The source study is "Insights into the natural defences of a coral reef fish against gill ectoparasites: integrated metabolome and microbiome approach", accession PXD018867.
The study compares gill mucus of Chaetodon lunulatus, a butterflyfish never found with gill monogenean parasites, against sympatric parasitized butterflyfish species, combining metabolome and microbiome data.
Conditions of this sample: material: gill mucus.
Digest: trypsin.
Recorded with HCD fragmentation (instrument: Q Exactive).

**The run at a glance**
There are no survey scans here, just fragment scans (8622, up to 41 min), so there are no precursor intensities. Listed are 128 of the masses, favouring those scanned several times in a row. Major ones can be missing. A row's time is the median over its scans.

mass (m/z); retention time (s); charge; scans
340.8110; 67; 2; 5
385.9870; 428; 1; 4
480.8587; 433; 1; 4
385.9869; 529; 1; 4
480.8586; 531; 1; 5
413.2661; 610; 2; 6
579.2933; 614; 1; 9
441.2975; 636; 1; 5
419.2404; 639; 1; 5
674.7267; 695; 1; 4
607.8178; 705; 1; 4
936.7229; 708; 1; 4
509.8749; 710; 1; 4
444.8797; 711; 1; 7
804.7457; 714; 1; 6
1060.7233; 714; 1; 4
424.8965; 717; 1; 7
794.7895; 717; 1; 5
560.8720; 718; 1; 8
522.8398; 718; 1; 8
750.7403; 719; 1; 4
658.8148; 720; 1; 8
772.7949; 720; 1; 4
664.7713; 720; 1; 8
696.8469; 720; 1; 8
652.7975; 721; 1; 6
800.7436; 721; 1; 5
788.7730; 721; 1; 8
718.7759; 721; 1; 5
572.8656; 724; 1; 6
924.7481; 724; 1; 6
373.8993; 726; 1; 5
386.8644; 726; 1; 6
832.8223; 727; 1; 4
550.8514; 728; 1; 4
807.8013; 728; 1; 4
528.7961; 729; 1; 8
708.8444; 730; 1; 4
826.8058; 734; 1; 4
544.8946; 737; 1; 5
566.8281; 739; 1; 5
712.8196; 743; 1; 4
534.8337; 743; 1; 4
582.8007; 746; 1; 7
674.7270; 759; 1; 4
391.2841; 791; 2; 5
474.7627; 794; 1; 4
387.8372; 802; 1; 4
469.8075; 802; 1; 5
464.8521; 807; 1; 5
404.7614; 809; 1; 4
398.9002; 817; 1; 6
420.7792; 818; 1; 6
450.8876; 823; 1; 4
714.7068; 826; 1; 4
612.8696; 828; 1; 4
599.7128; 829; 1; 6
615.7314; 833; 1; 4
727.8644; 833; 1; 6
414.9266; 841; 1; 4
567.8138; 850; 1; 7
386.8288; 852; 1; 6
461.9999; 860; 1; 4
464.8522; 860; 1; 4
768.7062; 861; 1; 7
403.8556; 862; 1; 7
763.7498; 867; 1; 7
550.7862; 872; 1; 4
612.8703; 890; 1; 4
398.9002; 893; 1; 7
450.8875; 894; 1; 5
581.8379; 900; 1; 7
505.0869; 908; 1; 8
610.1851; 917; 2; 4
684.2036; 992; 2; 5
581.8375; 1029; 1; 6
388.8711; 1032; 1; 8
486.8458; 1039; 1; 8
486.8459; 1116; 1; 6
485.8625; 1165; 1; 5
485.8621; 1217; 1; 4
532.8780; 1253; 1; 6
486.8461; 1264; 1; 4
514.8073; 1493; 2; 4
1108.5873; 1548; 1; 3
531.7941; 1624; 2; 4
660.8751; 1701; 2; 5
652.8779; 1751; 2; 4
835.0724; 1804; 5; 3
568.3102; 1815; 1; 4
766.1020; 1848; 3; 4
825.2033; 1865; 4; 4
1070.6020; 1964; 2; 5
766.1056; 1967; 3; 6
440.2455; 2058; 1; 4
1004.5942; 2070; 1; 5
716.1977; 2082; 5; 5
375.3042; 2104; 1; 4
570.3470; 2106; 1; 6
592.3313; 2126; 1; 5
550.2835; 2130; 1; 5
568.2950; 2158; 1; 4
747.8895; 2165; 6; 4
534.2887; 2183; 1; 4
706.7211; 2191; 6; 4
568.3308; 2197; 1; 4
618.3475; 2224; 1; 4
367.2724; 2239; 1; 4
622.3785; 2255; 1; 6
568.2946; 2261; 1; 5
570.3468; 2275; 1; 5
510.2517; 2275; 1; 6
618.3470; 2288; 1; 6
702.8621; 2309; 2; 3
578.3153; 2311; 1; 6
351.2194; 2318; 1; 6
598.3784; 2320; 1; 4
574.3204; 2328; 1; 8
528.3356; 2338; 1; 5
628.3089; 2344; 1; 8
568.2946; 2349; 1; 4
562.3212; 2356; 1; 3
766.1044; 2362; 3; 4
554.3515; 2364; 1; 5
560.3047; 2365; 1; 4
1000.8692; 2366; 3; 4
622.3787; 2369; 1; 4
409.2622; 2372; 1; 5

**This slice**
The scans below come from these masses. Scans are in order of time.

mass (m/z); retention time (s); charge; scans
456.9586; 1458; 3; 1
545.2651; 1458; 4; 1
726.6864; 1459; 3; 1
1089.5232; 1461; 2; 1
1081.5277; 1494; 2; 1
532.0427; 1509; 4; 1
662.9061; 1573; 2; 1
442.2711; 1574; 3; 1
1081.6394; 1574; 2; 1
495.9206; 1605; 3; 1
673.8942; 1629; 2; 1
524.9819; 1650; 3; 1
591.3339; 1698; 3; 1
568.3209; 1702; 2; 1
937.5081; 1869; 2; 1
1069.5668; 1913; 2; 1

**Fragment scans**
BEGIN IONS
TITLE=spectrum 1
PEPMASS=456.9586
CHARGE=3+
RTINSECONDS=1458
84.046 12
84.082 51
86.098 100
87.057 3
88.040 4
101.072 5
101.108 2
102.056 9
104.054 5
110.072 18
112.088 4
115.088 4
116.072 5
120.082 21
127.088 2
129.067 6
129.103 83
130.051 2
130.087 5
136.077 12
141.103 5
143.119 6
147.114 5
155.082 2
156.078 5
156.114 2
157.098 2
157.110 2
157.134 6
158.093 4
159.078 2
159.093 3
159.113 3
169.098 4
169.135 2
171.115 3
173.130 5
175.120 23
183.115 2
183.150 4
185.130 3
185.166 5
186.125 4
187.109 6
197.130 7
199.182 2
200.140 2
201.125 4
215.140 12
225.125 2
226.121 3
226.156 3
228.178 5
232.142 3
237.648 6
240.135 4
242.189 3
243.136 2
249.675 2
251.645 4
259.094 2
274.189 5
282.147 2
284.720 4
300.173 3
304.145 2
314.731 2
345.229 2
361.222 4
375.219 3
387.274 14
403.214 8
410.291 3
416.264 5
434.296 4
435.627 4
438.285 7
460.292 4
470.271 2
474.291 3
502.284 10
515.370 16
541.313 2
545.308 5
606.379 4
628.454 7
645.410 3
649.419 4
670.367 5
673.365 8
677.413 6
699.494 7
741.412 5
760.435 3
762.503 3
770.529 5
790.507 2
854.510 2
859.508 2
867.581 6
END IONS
Top hit: RM(+15.99)VVPAALKIVR
Chance of being right: 0.99
Not ruled out: none
Identified fragments:
84.08 → imm(K-NH3)
86.10 → imm(L/I)
101.11 → imm(K)
104.05 → imm(M)
112.09 → imm(R-NH3)
157.11 → y1-H2O
158.09 → y1-NH3
175.12 → y1
240.14 → int. PAA
249.68 → y4-NH3++
251.65 → b4++
274.19 → y2
300.17 → b5++
304.15 → b2
314.73 → y5++
375.22 → a3
387.27 → y3
403.21 → b3
434.30 → y8++
435.63 → parent-CH4SO+++
438.29 → b4-CH4SO
474.29 → a4
502.28 → b4
515.37 → y4
606.38 → b6-CH4SO
628.45 → y5
677.41 → b7-CH4SO
699.49 → y6
741.41 → b7
770.53 → y7
867.58 → y8

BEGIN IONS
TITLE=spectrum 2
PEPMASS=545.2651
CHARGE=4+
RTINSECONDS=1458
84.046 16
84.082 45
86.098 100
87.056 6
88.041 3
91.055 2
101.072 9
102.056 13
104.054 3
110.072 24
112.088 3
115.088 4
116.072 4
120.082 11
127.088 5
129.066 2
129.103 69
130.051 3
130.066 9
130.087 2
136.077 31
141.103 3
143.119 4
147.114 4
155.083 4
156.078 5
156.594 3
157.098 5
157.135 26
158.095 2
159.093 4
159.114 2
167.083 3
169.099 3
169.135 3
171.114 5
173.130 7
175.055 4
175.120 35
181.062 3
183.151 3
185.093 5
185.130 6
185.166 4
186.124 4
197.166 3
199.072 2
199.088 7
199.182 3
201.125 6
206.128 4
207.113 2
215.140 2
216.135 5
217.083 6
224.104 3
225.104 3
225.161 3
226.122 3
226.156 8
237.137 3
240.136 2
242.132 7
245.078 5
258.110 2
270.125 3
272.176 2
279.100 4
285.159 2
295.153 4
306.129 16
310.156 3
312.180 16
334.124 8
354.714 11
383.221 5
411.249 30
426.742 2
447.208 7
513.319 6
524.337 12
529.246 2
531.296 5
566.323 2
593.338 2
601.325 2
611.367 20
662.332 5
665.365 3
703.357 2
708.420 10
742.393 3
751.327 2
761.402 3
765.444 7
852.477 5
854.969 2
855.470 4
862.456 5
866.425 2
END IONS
Top hit: M(+15.99)WISKQEYDESGPSIVHR
Chance of being right: 0.85
Not ruled out: MW(+15.99)ISKQEYDESGPSIVHR (0.15)
These differ only in where the modification sits.
Identified fragments, assuming the first:
84.05 → imm(E-H2O)
84.08 → imm(K-NH3)
86.10 → imm(L/I)
88.04 → imm(D)
101.07 → imm(Q)
102.06 → imm(E)
104.05 → imm(M)
110.07 → imm(H)
112.09 → imm(R-NH3)
127.09 → int. GP-CO
136.08 → imm(Y)
155.08 → int. GP
156.59 → y2++
157.10 → int. PS-CO
158.10 → y1-NH3
159.09 → imm(W)
167.08 → int. PS-H2O
173.13 → int. IS-CO
175.12 → y1
185.09 → int. PS
199.07 → int. ES-H2O
201.13 → int. IS
206.13 → y3++
216.14 → int. SK
217.08 → int. ES
237.14 → int. VH
245.08 → int. DE
258.11 → int. QE
270.13 → b2-CH4SO
279.10 → int. YD
295.15 → y2-NH3
306.13 → a2
312.18 → y2
334.12 → b2
354.71 → y6++
383.22 → y7++
411.25 → y3
426.74 → y8++
447.21 → b3
524.34 → y4
611.37 → y5
662.33 → b5
708.42 → y6
765.44 → y7
852.48 → y8
866.43 → y15++

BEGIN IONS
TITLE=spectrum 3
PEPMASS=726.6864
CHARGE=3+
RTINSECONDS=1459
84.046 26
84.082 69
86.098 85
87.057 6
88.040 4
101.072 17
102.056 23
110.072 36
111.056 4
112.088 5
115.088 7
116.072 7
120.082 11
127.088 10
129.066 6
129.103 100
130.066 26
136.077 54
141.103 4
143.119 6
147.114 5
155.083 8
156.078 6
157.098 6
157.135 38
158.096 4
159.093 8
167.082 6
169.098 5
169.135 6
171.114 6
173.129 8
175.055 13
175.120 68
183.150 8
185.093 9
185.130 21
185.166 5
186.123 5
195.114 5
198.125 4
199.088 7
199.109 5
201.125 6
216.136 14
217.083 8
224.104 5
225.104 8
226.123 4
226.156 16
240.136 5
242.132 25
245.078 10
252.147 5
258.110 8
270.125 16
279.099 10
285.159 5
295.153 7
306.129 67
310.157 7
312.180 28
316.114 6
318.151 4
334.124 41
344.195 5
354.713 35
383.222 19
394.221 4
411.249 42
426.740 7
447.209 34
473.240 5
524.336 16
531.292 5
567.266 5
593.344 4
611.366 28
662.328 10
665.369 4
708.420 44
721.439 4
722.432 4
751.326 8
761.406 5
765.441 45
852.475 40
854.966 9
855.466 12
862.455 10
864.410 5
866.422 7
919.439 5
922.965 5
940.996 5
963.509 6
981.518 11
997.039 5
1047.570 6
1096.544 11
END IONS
Same neutral mass as scan 2, in a different charge state and at about the same time. The peaks in common include that scan's y5, y6, y6++, y7, y7++, y8, y8++ and y15++.
Top hit: M(+15.99)WISKQEYDESGPSIVHR
Chance of being right: 0.90
Not ruled out: MW(+15.99)ISKQEYDESGPSIVHR (0.05)
These differ only in where the modification sits.
Identified fragments, assuming the first:
84.05 → imm(E-H2O)
84.08 → imm(K-NH3)
86.10 → imm(L/I)
88.04 → imm(D)
101.07 → imm(Q)
102.06 → imm(E)
110.07 → imm(H)
112.09 → imm(R-NH3)
127.09 → int. GP-CO
136.08 → imm(Y)
155.08 → int. GP
157.10 → int. PS-CO
158.10 → y1-NH3
159.09 → imm(W)
167.08 → int. PS-H2O
173.13 → int. IS-CO
175.12 → y1
185.09 → int. PS
198.13 → int. SK-H2O
201.13 → int. IS
216.14 → int. SK
217.08 → int. ES
245.08 → int. DE
258.11 → int. QE
270.13 → b2-CH4SO
279.10 → int. YD
295.15 → y2-NH3
306.13 → a2
312.18 → y2
316.11 → b2-H2O
334.12 → b2
344.20 → int. SKQ
354.71 → y6++
383.22 → y7++
394.22 → y3-NH3
411.25 → y3
426.74 → y8++
447.21 → b3
473.24 → int. SKQE
524.34 → y4
611.37 → y5
708.42 → y6
765.44 → y7
852.48 → y8
866.42 → y15++
919.44 → b7
922.97 → y16++
963.51 → y9-H2O
981.52 → y9
1096.54 → y10

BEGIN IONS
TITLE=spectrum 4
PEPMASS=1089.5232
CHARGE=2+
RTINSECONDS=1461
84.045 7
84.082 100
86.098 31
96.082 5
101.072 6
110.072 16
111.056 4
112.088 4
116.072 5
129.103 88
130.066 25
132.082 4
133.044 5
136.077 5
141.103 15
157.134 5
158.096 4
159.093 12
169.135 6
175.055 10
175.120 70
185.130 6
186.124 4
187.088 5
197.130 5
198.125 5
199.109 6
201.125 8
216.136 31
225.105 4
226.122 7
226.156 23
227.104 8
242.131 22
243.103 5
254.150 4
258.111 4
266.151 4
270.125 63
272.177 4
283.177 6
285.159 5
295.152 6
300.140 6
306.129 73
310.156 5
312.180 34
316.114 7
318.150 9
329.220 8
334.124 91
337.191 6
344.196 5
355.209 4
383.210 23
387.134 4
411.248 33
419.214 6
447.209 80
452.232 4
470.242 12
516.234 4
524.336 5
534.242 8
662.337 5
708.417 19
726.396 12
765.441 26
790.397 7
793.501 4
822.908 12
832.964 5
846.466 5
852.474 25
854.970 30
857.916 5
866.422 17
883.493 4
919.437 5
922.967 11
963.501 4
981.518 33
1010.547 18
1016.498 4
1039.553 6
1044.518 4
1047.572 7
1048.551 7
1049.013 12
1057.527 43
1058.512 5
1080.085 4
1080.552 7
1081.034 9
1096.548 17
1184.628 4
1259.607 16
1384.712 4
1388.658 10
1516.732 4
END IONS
Same neutral mass as scan 2, at another charge and at about the same time. Shared peaks include scan 2's y1, y2, y3, y4, y6, y7, y8 and y15++.
Top hit: M(+15.99)WISKQEYDESGPSIVHR
Chance of being right: 0.98
Not ruled out: none
Identified fragments:
84.05 → imm(E-H2O)
84.08 → imm(K-NH3)
86.10 → imm(L/I)
101.07 → imm(Q)
110.07 → imm(H)
112.09 → imm(R-NH3)
136.08 → imm(Y)
158.10 → y1-NH3
159.09 → imm(W)
175.12 → y1
198.13 → int. SK-H2O
201.13 → int. IS
216.14 → int. SK
258.11 → int. QE
270.13 → b2-CH4SO
295.15 → y2-NH3
306.13 → a2
312.18 → y2
316.11 → b2-H2O
329.22 → int. ISK
334.12 → b2
344.20 → int. SKQ
383.21 → b3-CH4SO
411.25 → y3
419.21 → a3
447.21 → b3
470.24 → b4-CH4SO
516.23 → b4-H2O
524.34 → y4
534.24 → b4
662.34 → b5
708.42 → y6
726.40 → b6-CH4SO
765.44 → y7
790.40 → b6
822.91 → y14++
852.47 → y8
857.92 → y15-NH3++
866.42 → y15++
919.44 → b7
922.97 → y16++
963.50 → y9-H2O
981.52 → y9
1057.53 → parent-CH4SO++
1096.55 → y10
1259.61 → y11
1388.66 → y12

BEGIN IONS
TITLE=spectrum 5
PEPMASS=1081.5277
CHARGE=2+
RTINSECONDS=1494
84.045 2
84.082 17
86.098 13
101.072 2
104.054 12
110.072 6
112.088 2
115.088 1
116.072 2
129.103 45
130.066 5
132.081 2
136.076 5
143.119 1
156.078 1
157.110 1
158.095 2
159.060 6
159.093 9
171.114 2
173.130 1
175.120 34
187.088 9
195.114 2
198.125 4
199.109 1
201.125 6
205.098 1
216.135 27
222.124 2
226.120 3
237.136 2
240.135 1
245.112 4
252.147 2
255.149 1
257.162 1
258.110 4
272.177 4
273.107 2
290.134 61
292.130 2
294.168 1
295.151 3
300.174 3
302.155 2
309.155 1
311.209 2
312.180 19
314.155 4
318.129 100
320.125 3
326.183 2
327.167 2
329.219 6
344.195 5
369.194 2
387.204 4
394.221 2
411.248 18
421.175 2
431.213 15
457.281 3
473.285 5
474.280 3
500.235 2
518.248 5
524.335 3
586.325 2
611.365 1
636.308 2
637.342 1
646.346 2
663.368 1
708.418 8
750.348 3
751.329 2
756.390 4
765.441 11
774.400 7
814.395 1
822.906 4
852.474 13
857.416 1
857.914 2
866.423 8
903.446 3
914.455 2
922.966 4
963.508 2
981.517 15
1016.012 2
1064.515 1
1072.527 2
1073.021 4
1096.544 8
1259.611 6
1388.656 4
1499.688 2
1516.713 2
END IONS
Against scan 2, the neutral mass is about 15.99 Da lighter. Shared peaks include that scan's y2, y3, y4, y5, y6, y7, y8 and y15++. Shifted by that mass: scan 2's b2 to 318.13, b3 to 431.21, b5 to 646.35.
Top hit: MWISKQEYDESGPSIVHR
Chance of being right: 0.99
Not ruled out: none
Identified fragments:
84.05 → imm(E-H2O)
84.08 → imm(K-NH3)
86.10 → imm(L/I)
101.07 → imm(Q)
104.05 → imm(M)
110.07 → imm(H)
112.09 → imm(R-NH3)
136.08 → imm(Y)
157.11 → y1-H2O
158.10 → y1-NH3
159.09 → imm(W)
173.13 → int. IS-CO
175.12 → y1
198.13 → int. SK-H2O
201.13 → int. IS
216.14 → int. SK
237.14 → int. VH
257.16 → int. KQ
258.11 → int. QE
272.18 → int. WI-CO
290.13 → a2
294.17 → y2-H2O
295.15 → y2-NH3
300.17 → int. WI
311.21 → int. ISK-H2O
312.18 → y2
318.13 → b2
326.18 → int. SKQ-H2O
329.22 → int. ISK
344.20 → int. SKQ
369.19 → int. WIS-H2O
387.20 → int. WIS
394.22 → y3-NH3
411.25 → y3
421.18 → int. QEY
431.21 → b3
457.28 → int. ISKQ
500.24 → b4-H2O
518.25 → b4
524.34 → y4
611.37 → y5
646.35 → b5
708.42 → y6
750.35 → y13-NH3++
756.39 → b6-H2O
765.44 → y7
774.40 → b6
814.40 → y14-NH3++
822.91 → y14++
852.47 → y8
857.42 → y15-H2O++
857.91 → y15-NH3++
866.42 → y15++
903.45 → b7
914.46 → y16-NH3++
922.97 → y16++
963.51 → y9-H2O
981.52 → y9
1016.01 → y17++
1072.53 → parent-H2O++
1073.02 → parent-NH3++
1096.54 → y10
1259.61 → y11
1388.66 → y12
1499.69 → y13-NH3
1516.71 → y13

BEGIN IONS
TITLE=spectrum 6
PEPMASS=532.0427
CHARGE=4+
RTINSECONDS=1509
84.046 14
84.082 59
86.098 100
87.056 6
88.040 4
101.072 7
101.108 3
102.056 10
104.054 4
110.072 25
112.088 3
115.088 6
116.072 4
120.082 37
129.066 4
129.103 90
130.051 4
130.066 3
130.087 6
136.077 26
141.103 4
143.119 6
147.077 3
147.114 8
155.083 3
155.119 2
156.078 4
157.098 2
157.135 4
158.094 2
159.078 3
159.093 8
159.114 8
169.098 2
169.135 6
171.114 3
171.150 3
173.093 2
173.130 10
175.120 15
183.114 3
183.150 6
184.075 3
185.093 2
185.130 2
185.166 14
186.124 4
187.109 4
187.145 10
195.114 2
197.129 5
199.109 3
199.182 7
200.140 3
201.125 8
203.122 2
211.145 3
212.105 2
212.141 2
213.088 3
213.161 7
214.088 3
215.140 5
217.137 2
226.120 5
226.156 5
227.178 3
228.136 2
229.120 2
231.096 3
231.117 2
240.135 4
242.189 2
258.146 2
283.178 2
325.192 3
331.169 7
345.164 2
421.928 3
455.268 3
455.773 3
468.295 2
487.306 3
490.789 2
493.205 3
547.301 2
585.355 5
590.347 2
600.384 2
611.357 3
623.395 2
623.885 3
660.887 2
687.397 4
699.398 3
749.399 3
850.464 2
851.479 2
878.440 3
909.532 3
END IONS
Top hit: no peptide assigned

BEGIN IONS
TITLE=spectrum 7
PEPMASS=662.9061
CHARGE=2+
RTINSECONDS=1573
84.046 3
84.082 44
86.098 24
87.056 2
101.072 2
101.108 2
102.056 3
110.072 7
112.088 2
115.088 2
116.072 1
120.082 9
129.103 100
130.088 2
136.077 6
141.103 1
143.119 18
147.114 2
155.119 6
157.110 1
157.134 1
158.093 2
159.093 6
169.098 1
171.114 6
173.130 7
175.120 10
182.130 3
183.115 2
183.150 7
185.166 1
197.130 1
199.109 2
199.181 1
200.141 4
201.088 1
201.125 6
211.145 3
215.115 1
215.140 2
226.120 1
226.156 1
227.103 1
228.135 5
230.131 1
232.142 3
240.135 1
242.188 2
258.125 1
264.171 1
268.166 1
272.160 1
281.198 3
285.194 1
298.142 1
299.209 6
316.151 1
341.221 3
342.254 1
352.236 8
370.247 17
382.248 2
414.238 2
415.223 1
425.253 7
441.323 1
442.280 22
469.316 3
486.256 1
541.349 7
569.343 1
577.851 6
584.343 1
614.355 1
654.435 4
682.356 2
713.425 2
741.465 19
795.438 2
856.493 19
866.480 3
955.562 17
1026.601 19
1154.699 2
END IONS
Top hit: GIKAVDSLVPIGR
Chance of being right: 0.75
Not ruled out: GLKAVDSLVPIGR (0.25)
The I/L forms fit the peaks equally well.
Identified fragments, assuming the first:
84.08 → imm(K-NH3)
86.10 → imm(L/I)
101.11 → imm(K)
112.09 → imm(R-NH3)
143.12 → a2
157.11 → y1-H2O
158.09 → y1-NH3
171.11 → b2
173.13 → int. SL-CO
175.12 → y1
183.12 → int. SL-H2O
183.15 → int. PI-CO
197.13 → int. VP
200.14 → int. KA
201.13 → int. SL
211.15 → int. PI
215.12 → y2-NH3
232.14 → y2
242.19 → int. IK
268.17 → int. PIG
281.20 → b3-H2O
298.14 → int. DSL-H2O
299.21 → b3
316.15 → int. DSL
342.25 → a4
352.24 → b4-H2O
370.25 → b4
414.24 → int. KAVD
415.22 → int. VDSL
425.25 → y4-NH3
441.32 → a5
442.28 → y4
469.32 → b5
541.35 → y5
569.34 → y11-NH3++
577.85 → y11++
584.34 → b6
654.44 → y6
741.47 → y7
856.49 → y8
955.56 → y9
1026.60 → y10
1154.70 → y11

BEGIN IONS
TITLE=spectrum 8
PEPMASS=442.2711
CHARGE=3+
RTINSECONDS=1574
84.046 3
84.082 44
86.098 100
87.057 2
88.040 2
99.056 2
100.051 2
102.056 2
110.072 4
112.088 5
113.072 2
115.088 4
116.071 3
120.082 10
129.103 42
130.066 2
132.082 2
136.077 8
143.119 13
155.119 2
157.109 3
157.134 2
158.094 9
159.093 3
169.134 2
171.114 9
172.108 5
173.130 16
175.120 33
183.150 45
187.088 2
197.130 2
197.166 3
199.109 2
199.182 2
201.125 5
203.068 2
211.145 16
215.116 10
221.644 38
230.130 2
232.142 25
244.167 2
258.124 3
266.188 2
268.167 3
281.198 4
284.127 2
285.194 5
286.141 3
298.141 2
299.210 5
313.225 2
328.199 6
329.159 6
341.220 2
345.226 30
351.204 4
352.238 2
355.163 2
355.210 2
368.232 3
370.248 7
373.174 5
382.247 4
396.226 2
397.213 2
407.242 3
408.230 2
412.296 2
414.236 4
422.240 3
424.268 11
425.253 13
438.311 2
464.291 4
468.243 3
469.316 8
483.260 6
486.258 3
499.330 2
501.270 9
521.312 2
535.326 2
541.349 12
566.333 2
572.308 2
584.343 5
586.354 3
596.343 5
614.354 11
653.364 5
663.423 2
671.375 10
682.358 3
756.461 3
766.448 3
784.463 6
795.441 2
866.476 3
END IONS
Top hit: GIKAVDSLVPIGR
Chance of being right: 0.75
Not ruled out: GLKAVDSLVPIGR (0.25)
The I/L forms fit the peaks equally well.
Identified fragments, assuming the first:
84.08 → imm(K-NH3)
86.10 → imm(L/I)
88.04 → imm(D)
112.09 → imm(R-NH3)
143.12 → a2
157.11 → y1-H2O
158.09 → y1-NH3
169.13 → int. VP-CO
171.11 → b2
173.13 → int. SL-CO
175.12 → y1
183.15 → int. PI-CO
197.13 → int. VP
201.13 → int. SL
203.07 → int. DS
211.15 → int. PI
215.12 → y2-NH3
221.64 → y4++
232.14 → y2
268.17 → int. PIG
281.20 → b3-H2O
286.14 → int. AVD
299.21 → b3
313.23 → int. IKA
328.20 → y3-NH3
345.23 → y3
352.24 → b4-H2O
370.25 → b4
373.17 → int. AVDS
412.30 → int. IKAV
414.24 → int. KAVD
424.27 → y4-H2O
425.25 → y4-NH3
469.32 → b5
541.35 → y5
566.33 → b6-H2O
584.34 → b6
653.36 → b7-H2O
671.38 → b7
756.46 → a8
766.45 → b8-H2O
784.46 → b8

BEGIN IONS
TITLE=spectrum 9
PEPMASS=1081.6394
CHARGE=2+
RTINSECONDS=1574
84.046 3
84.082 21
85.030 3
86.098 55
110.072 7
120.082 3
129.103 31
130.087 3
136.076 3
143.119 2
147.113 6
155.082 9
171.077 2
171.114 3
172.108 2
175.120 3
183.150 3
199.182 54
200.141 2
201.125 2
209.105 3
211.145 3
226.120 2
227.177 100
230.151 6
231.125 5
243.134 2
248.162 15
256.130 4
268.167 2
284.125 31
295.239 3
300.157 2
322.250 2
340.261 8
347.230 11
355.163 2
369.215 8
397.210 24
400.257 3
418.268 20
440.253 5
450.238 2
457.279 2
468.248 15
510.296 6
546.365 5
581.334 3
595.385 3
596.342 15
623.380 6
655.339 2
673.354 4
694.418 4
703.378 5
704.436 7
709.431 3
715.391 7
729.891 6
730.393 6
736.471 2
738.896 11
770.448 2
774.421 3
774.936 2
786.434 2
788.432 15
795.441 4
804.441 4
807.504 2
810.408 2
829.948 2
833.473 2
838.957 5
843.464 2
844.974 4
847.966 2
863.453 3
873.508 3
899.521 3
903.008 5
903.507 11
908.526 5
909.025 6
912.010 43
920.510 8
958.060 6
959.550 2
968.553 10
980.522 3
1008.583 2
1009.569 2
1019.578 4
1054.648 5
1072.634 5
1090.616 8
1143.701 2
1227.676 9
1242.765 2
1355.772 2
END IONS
Top hit: LLLPGELAKHAVSEGTKAVTK
Chance of being right: 0.99
Not ruled out: none
Identified fragments:
84.05 → imm(E-H2O)
84.08 → imm(K-NH3)
86.10 → imm(L/I)
110.07 → imm(H)
129.10 → y1-H2O
130.09 → y1-NH3
143.12 → int. AV-CO
147.11 → y1
155.08 → int. PG
171.11 → int. AV
183.15 → int. LP-CO
199.18 → a2
200.14 → int. AK
201.13 → int. VT
209.11 → int. HA
211.15 → int. LP
227.18 → b2
230.15 → y2-H2O
243.13 → int. EL
248.16 → y2
268.17 → int. LPG
284.13 → int. PGE
300.16 → int. GEL
322.25 → b3-H2O
340.26 → b3
347.23 → y3
397.21 → int. LPGE
400.26 → y4-H2O
418.27 → y4
468.25 → int. PGELA
510.30 → y10++
546.37 → y5
595.39 → a6
596.34 → int. PGELAK
623.38 → b6
704.44 → y7
736.47 → b7
770.45 → y15++
807.50 → b8
833.47 → y8
899.52 → b18-H2O++
903.01 → y18-H2O++
908.53 → b18++
909.03 → b18++ iso1
912.01 → y18++
920.51 → y9
958.06 → b19++
959.55 → y19-H2O++
968.55 → y19++
1008.58 → b20++
1019.58 → y10
1054.65 → b10-H2O
1072.63 → parent-H2O++
1090.62 → y11
1143.70 → b11
1227.68 → y12
1242.77 → b12
1355.77 → y13

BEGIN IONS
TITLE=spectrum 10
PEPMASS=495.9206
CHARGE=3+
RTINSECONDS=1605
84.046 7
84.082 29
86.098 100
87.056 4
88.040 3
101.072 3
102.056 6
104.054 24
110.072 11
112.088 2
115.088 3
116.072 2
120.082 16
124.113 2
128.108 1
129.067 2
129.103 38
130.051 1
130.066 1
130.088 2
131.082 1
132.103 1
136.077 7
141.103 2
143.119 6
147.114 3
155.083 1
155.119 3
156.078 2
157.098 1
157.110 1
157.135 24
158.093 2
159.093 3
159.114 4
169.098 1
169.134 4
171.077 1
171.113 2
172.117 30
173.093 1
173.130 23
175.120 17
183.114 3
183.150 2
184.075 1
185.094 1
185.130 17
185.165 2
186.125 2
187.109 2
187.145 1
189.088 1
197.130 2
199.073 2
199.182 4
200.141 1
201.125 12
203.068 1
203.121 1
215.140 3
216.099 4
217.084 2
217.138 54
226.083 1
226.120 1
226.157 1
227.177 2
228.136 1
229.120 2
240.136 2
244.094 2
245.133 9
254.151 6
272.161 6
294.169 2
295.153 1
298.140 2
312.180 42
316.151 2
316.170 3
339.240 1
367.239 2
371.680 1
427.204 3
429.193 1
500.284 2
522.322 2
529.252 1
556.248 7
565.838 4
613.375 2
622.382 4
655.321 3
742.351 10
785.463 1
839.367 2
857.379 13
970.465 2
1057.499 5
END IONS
Top hit: MIALSIDSVEDHR
Chance of being right: 0.99
Not ruled out: none
Identified fragments:
84.05 → imm(E-H2O)
86.10 → imm(L/I)
88.04 → imm(D)
102.06 → imm(E)
104.05 → imm(M)
110.07 → imm(H)
112.09 → imm(R-NH3)
157.11 → y1-H2O
157.14 → int. IA-CO
158.09 → y1-NH3
159.11 → int. SV-CO
169.10 → int. SV-H2O
173.13 → int. LS-CO
175.12 → y1
183.11 → int. LS-H2O
185.13 → int. IA
187.11 → int. SV
201.13 → int. LS
203.07 → int. DS
217.14 → a2
229.12 → int. ID
245.13 → b2
254.15 → int. ALS-H2O
272.16 → int. ALS
294.17 → y2-H2O
295.15 → y2-NH3
298.14 → int. SID-H2O
312.18 → y2
316.15 → int. SID
316.17 → b3
371.68 → y6++
427.20 → y3
429.19 → y7++
529.25 → y9++
556.25 → y4
655.32 → y5
742.35 → y6
839.37 → y7-H2O
857.38 → y7
970.47 → y8
1057.50 → y9

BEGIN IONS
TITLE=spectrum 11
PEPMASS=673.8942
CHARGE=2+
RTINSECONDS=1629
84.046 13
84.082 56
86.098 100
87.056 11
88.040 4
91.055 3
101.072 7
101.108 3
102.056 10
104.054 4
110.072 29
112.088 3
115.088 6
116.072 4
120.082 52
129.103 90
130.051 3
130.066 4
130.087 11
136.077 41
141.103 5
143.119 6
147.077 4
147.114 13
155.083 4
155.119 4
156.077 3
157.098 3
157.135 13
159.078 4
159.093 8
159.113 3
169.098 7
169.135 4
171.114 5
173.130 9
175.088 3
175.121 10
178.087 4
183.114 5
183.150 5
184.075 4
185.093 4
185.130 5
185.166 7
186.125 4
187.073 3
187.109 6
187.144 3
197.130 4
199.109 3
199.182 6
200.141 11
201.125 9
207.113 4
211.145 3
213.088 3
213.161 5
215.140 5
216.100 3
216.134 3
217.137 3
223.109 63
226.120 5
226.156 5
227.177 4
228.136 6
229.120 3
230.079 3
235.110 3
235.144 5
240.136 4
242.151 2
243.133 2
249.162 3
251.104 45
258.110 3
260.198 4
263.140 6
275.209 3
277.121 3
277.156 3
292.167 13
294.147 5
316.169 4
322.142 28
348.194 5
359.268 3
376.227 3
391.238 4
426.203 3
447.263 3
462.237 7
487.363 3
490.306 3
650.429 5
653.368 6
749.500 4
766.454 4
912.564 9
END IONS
Top hit: SYAIYVYKVLK
Chance of being right: 0.99
Not ruled out: none
Identified fragments:
84.08 → imm(K-NH3)
86.10 → imm(L/I)
101.11 → imm(K)
129.10 → y1-H2O
130.09 → y1-NH3
136.08 → imm(Y)
147.11 → y1
223.11 → a2
251.10 → b2
260.20 → y2
294.15 → a3
322.14 → b3
348.19 → int. YAI
359.27 → y3
376.23 → int. IYV
391.24 → int. VYK
426.20 → int. YVY
447.26 → int. AIYV
487.36 → y4
490.31 → int. VYKV
650.43 → y5
749.50 → y6
912.56 → y7

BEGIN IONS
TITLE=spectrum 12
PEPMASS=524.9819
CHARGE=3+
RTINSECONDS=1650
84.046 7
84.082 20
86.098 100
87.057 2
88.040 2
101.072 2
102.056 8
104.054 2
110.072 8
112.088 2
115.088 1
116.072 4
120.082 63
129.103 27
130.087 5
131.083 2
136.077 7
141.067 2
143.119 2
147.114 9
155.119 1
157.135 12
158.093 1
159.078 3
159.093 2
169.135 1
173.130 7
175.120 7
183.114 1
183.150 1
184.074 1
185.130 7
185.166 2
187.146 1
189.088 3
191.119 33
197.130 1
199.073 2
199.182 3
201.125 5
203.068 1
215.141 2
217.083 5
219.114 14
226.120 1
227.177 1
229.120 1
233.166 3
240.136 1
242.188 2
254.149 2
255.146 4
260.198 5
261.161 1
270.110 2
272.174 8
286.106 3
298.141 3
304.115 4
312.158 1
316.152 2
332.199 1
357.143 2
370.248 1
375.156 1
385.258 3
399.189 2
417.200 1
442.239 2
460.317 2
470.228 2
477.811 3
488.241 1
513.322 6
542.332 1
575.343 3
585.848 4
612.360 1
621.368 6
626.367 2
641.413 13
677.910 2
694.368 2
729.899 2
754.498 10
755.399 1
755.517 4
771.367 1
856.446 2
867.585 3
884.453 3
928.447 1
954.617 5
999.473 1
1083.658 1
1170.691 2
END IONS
Top hit: AFLASESLIKQIPR
Chance of being right: 0.99
Not ruled out: none
Identified fragments:
84.05 → imm(E-H2O)
84.08 → imm(K-NH3)
86.10 → imm(L/I)
101.07 → imm(Q)
102.06 → imm(E)
112.09 → imm(R-NH3)
120.08 → imm(F)
131.08 → int. AS-CO
141.07 → int. AS-H2O
157.14 → int. LA-CO
158.09 → y1-NH3
159.08 → int. AS
173.13 → int. SL-CO
175.12 → y1
183.11 → int. SL-H2O
185.13 → int. LA
189.09 → int. SE-CO
191.12 → a2
199.07 → int. SE-H2O
199.18 → int. LI-CO
201.13 → int. SL
217.08 → int. SE
219.11 → b2
227.18 → int. LI
233.17 → int. FL-CO
242.19 → int. IK
255.15 → y2-NH3
261.16 → int. FL
272.17 → y2
286.11 → int. SES-H2O
304.12 → int. SES
332.20 → b3
370.25 → int. IKQ
375.16 → int. ASES
385.26 → y3
417.20 → int. SESL
477.81 → y8++
513.32 → y4
542.33 → y9++
585.85 → y10++
612.36 → y11-H2O++
621.37 → y11++
641.41 → y5
677.91 → y12++
754.50 → y6
867.59 → y7
954.62 → y8
1083.66 → y9
1170.69 → y10

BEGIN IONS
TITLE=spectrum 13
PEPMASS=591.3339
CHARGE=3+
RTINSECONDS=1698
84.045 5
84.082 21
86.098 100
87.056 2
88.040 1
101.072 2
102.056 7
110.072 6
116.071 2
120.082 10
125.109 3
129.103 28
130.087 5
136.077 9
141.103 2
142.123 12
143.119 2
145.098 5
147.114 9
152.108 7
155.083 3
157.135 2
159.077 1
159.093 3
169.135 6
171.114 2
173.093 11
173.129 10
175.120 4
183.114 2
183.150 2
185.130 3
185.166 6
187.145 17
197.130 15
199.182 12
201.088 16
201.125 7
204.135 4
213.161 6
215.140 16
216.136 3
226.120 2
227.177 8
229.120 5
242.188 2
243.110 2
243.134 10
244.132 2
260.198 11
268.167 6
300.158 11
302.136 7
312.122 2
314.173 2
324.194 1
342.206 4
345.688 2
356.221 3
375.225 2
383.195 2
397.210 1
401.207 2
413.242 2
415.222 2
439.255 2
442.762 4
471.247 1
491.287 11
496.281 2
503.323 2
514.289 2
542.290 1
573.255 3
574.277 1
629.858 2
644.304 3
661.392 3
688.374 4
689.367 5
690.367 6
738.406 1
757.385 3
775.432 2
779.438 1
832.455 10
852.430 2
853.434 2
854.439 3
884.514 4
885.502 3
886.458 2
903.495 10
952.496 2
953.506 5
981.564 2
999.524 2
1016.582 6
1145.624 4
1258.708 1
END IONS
Top hit: LTAEVLELAGNASKDLK
Chance of being right: 0.99
Not ruled out: none
Identified fragments:
84.05 → imm(E-H2O)
84.08 → imm(K-NH3)
86.10 → imm(L/I)
87.06 → imm(N)
88.04 → imm(D)
102.06 → imm(E)
129.10 → y1-H2O
130.09 → y1-NH3
145.10 → int. TA-CO
147.11 → y1
155.08 → int. TA-H2O
157.14 → int. LA-CO
159.08 → int. AS
173.09 → int. TA
185.13 → int. LA
185.17 → int. VL-CO
187.15 → a2
197.13 → b2-H2O
201.09 → int. AE
201.13 → int. EV-CO
213.16 → int. VL
215.14 → b2
216.14 → int. SK
229.12 → int. EV
242.19 → y2-H2O
243.11 → int. AGN
243.13 → int. LE
244.13 → int. KD
260.20 → y2
268.17 → b3-H2O
300.16 → int. AEV
302.14 → int. TAE
314.17 → int. ELA
324.19 → int. EVL-H2O
342.21 → int. EVL
356.22 → int. LEL
375.23 → y3
397.21 → b4-H2O
401.21 → int. TAEV
413.24 → int. AEVL
415.22 → b4
471.25 → int. EVLE
496.28 → b5-H2O
503.32 → y4
514.29 → b5
629.86 → y12++
661.39 → y6
738.41 → b7-H2O
775.43 → y7
779.44 → y15++
832.46 → y8
903.50 → y9
1016.58 → y10
1145.62 → y11
1258.71 → y12

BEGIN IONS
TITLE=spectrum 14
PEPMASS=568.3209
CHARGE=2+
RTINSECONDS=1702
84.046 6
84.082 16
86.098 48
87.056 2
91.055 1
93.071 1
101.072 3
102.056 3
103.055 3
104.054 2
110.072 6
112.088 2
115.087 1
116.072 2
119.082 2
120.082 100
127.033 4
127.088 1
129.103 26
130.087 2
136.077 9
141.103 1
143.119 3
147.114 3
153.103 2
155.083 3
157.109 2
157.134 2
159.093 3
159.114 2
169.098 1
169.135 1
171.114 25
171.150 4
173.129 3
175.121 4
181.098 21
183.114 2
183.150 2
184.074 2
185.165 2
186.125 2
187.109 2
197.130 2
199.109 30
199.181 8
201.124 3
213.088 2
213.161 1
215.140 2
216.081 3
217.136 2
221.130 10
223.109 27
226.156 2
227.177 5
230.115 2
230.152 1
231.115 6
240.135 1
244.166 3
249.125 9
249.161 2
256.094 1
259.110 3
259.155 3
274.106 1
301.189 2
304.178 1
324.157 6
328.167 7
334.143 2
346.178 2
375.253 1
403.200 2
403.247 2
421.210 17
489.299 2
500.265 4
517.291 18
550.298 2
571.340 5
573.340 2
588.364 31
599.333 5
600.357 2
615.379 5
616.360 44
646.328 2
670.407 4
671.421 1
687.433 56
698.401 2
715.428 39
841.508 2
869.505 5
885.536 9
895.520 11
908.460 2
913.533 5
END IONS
Top hit: RFVNVVPTFG
Chance of being right: 0.99
Not ruled out: none
Identified fragments:
87.06 → imm(N)
112.09 → imm(R-NH3)
120.08 → imm(F)
223.11 → y2
304.18 → b2
324.16 → y3
328.17 → int. PTF-H2O
346.18 → int. PTF
375.25 → a3
403.20 → y4-H2O
403.25 → b3
421.21 → y4
489.30 → a4
500.27 → b4-NH3
517.29 → b4
588.36 → a5
599.33 → b5-NH3
616.36 → b5
687.43 → a6
698.40 → b6-NH3
715.43 → b6
885.54 → a8
895.52 → b8-H2O
913.53 → b8

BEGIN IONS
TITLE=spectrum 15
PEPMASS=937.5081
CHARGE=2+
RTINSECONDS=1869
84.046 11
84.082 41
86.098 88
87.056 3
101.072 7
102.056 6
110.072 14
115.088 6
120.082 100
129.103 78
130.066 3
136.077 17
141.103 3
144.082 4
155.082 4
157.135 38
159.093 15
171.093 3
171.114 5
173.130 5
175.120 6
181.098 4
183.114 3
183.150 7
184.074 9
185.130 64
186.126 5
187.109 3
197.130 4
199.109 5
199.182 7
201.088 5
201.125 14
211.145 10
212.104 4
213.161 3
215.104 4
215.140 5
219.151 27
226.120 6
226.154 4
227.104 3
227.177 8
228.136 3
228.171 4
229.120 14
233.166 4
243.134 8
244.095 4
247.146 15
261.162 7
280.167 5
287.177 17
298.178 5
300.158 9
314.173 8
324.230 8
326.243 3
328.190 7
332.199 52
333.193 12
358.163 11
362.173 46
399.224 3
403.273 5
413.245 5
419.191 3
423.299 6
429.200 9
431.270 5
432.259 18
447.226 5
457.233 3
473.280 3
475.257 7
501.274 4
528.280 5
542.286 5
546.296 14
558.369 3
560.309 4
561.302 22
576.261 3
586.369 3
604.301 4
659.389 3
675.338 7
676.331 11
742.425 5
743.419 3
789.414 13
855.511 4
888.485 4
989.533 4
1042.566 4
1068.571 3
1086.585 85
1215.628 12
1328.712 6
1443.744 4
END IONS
Top hit: AIFVDLEPTVIDEVRTG
Chance of being right: 0.99
Not ruled out: none
Identified fragments:
84.05 → imm(E-H2O)
86.10 → imm(L/I)
102.06 → imm(E)
120.08 → imm(F)
157.14 → a2
171.11 → int. PT-CO
173.13 → int. TV-CO
181.10 → int. PT-H2O
183.11 → int. TV-H2O
185.13 → b2
187.11 → int. VD-CO
199.11 → int. PT
201.13 → int. TV
213.16 → int. VI
215.10 → int. VD
215.14 → int. LE-CO
219.15 → int. FV-CO
227.10 → int. EP
229.12 → int. DL
233.17 → int. IF-CO
243.13 → int. LE
247.15 → int. FV
261.16 → int. IF
280.17 → int. PTV-H2O
298.18 → int. PTV
328.19 → int. VDL
332.20 → b3
333.19 → y3
358.16 → int. DLE
362.17 → int. FVD
403.27 → a4
431.27 → b4
432.26 → y4
457.23 → int. VDLE
475.26 → int. IFVD
528.28 → b5-H2O
546.30 → b5
561.30 → y5
676.33 → y6
789.41 → y7
888.49 → y8
989.53 → y9
1068.57 → y10-H2O
1086.59 → y10
1215.63 → y11
1328.71 → y12
1443.74 → y13

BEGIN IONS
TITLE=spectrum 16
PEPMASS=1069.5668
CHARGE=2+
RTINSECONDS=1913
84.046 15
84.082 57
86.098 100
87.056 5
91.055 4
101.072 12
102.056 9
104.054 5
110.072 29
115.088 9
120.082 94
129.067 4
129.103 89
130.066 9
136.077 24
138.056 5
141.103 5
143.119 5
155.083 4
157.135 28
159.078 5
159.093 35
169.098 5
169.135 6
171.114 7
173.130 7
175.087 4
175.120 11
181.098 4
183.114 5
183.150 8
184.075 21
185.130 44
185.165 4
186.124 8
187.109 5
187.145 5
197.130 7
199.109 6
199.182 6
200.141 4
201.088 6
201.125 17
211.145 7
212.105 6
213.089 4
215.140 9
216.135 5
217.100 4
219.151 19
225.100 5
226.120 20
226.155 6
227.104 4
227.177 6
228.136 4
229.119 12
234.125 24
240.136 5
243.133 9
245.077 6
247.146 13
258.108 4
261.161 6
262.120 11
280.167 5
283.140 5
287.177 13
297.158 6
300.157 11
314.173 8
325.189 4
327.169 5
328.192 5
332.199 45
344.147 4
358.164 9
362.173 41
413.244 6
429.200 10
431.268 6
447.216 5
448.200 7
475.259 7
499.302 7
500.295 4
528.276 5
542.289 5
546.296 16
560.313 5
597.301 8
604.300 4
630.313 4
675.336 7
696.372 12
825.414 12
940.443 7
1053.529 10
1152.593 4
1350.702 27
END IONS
Against scan 15, this peptide measures about 264.12 Da heavier. Shared peaks include scan 15's b2, b3, b4 and b5. Moved by the same mass: that scan's y3 to 597.30 (y5 here), y4 to 696.37 (y6 here), y5 to 825.41 (y7 here), y6 to 940.44 (y8 here), y7 to 1053.53 (y9 here).
Top hit: AIFVDLEPTVIDEVRTGTY
Chance of being right: 0.99
Not ruled out: none
Identified fragments:
84.05 → imm(E-H2O)
86.10 → imm(L/I)
102.06 → imm(E)
120.08 → imm(F)
136.08 → imm(Y)
157.14 → a2
185.13 → b2
332.20 → b3
344.15 → int. DEV
358.16 → int. DLE
362.17 → int. FVD
431.27 → b4
475.26 → int. IFVD
546.30 → b5
597.30 → y5
696.37 → y6
825.41 → y7
940.44 → y8
1053.53 → y9
1152.59 → y10
1350.70 → y12

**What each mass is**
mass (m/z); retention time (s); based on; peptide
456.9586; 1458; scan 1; RM(+15.99)VVPAALKIVR
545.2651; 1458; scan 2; M(+15.99)WISKQEYDESGPSIVHR (site uncertain)
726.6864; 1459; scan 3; M(+15.99)WISKQEYDESGPSIVHR (site uncertain)
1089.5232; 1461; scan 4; M(+15.99)WISKQEYDESGPSIVHR
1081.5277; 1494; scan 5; MWISKQEYDESGPSIVHR
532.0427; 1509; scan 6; no label
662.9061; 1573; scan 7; GIKAVDSLVPIGR (I or L uncertain)
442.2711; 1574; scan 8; GIKAVDSLVPIGR (I or L uncertain)
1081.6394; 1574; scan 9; LLLPGELAKHAVSEGTKAVTK
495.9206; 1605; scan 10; MIALSIDSVEDHR
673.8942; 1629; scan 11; SYAIYVYKVLK
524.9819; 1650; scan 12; AFLASESLIKQIPR
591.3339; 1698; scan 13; LTAEVLELAGNASKDLK
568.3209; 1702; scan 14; RFVNVVPTFG
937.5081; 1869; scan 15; AIFVDLEPTVIDEVRTG
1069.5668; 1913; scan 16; AIFVDLEPTVIDEVRTGTY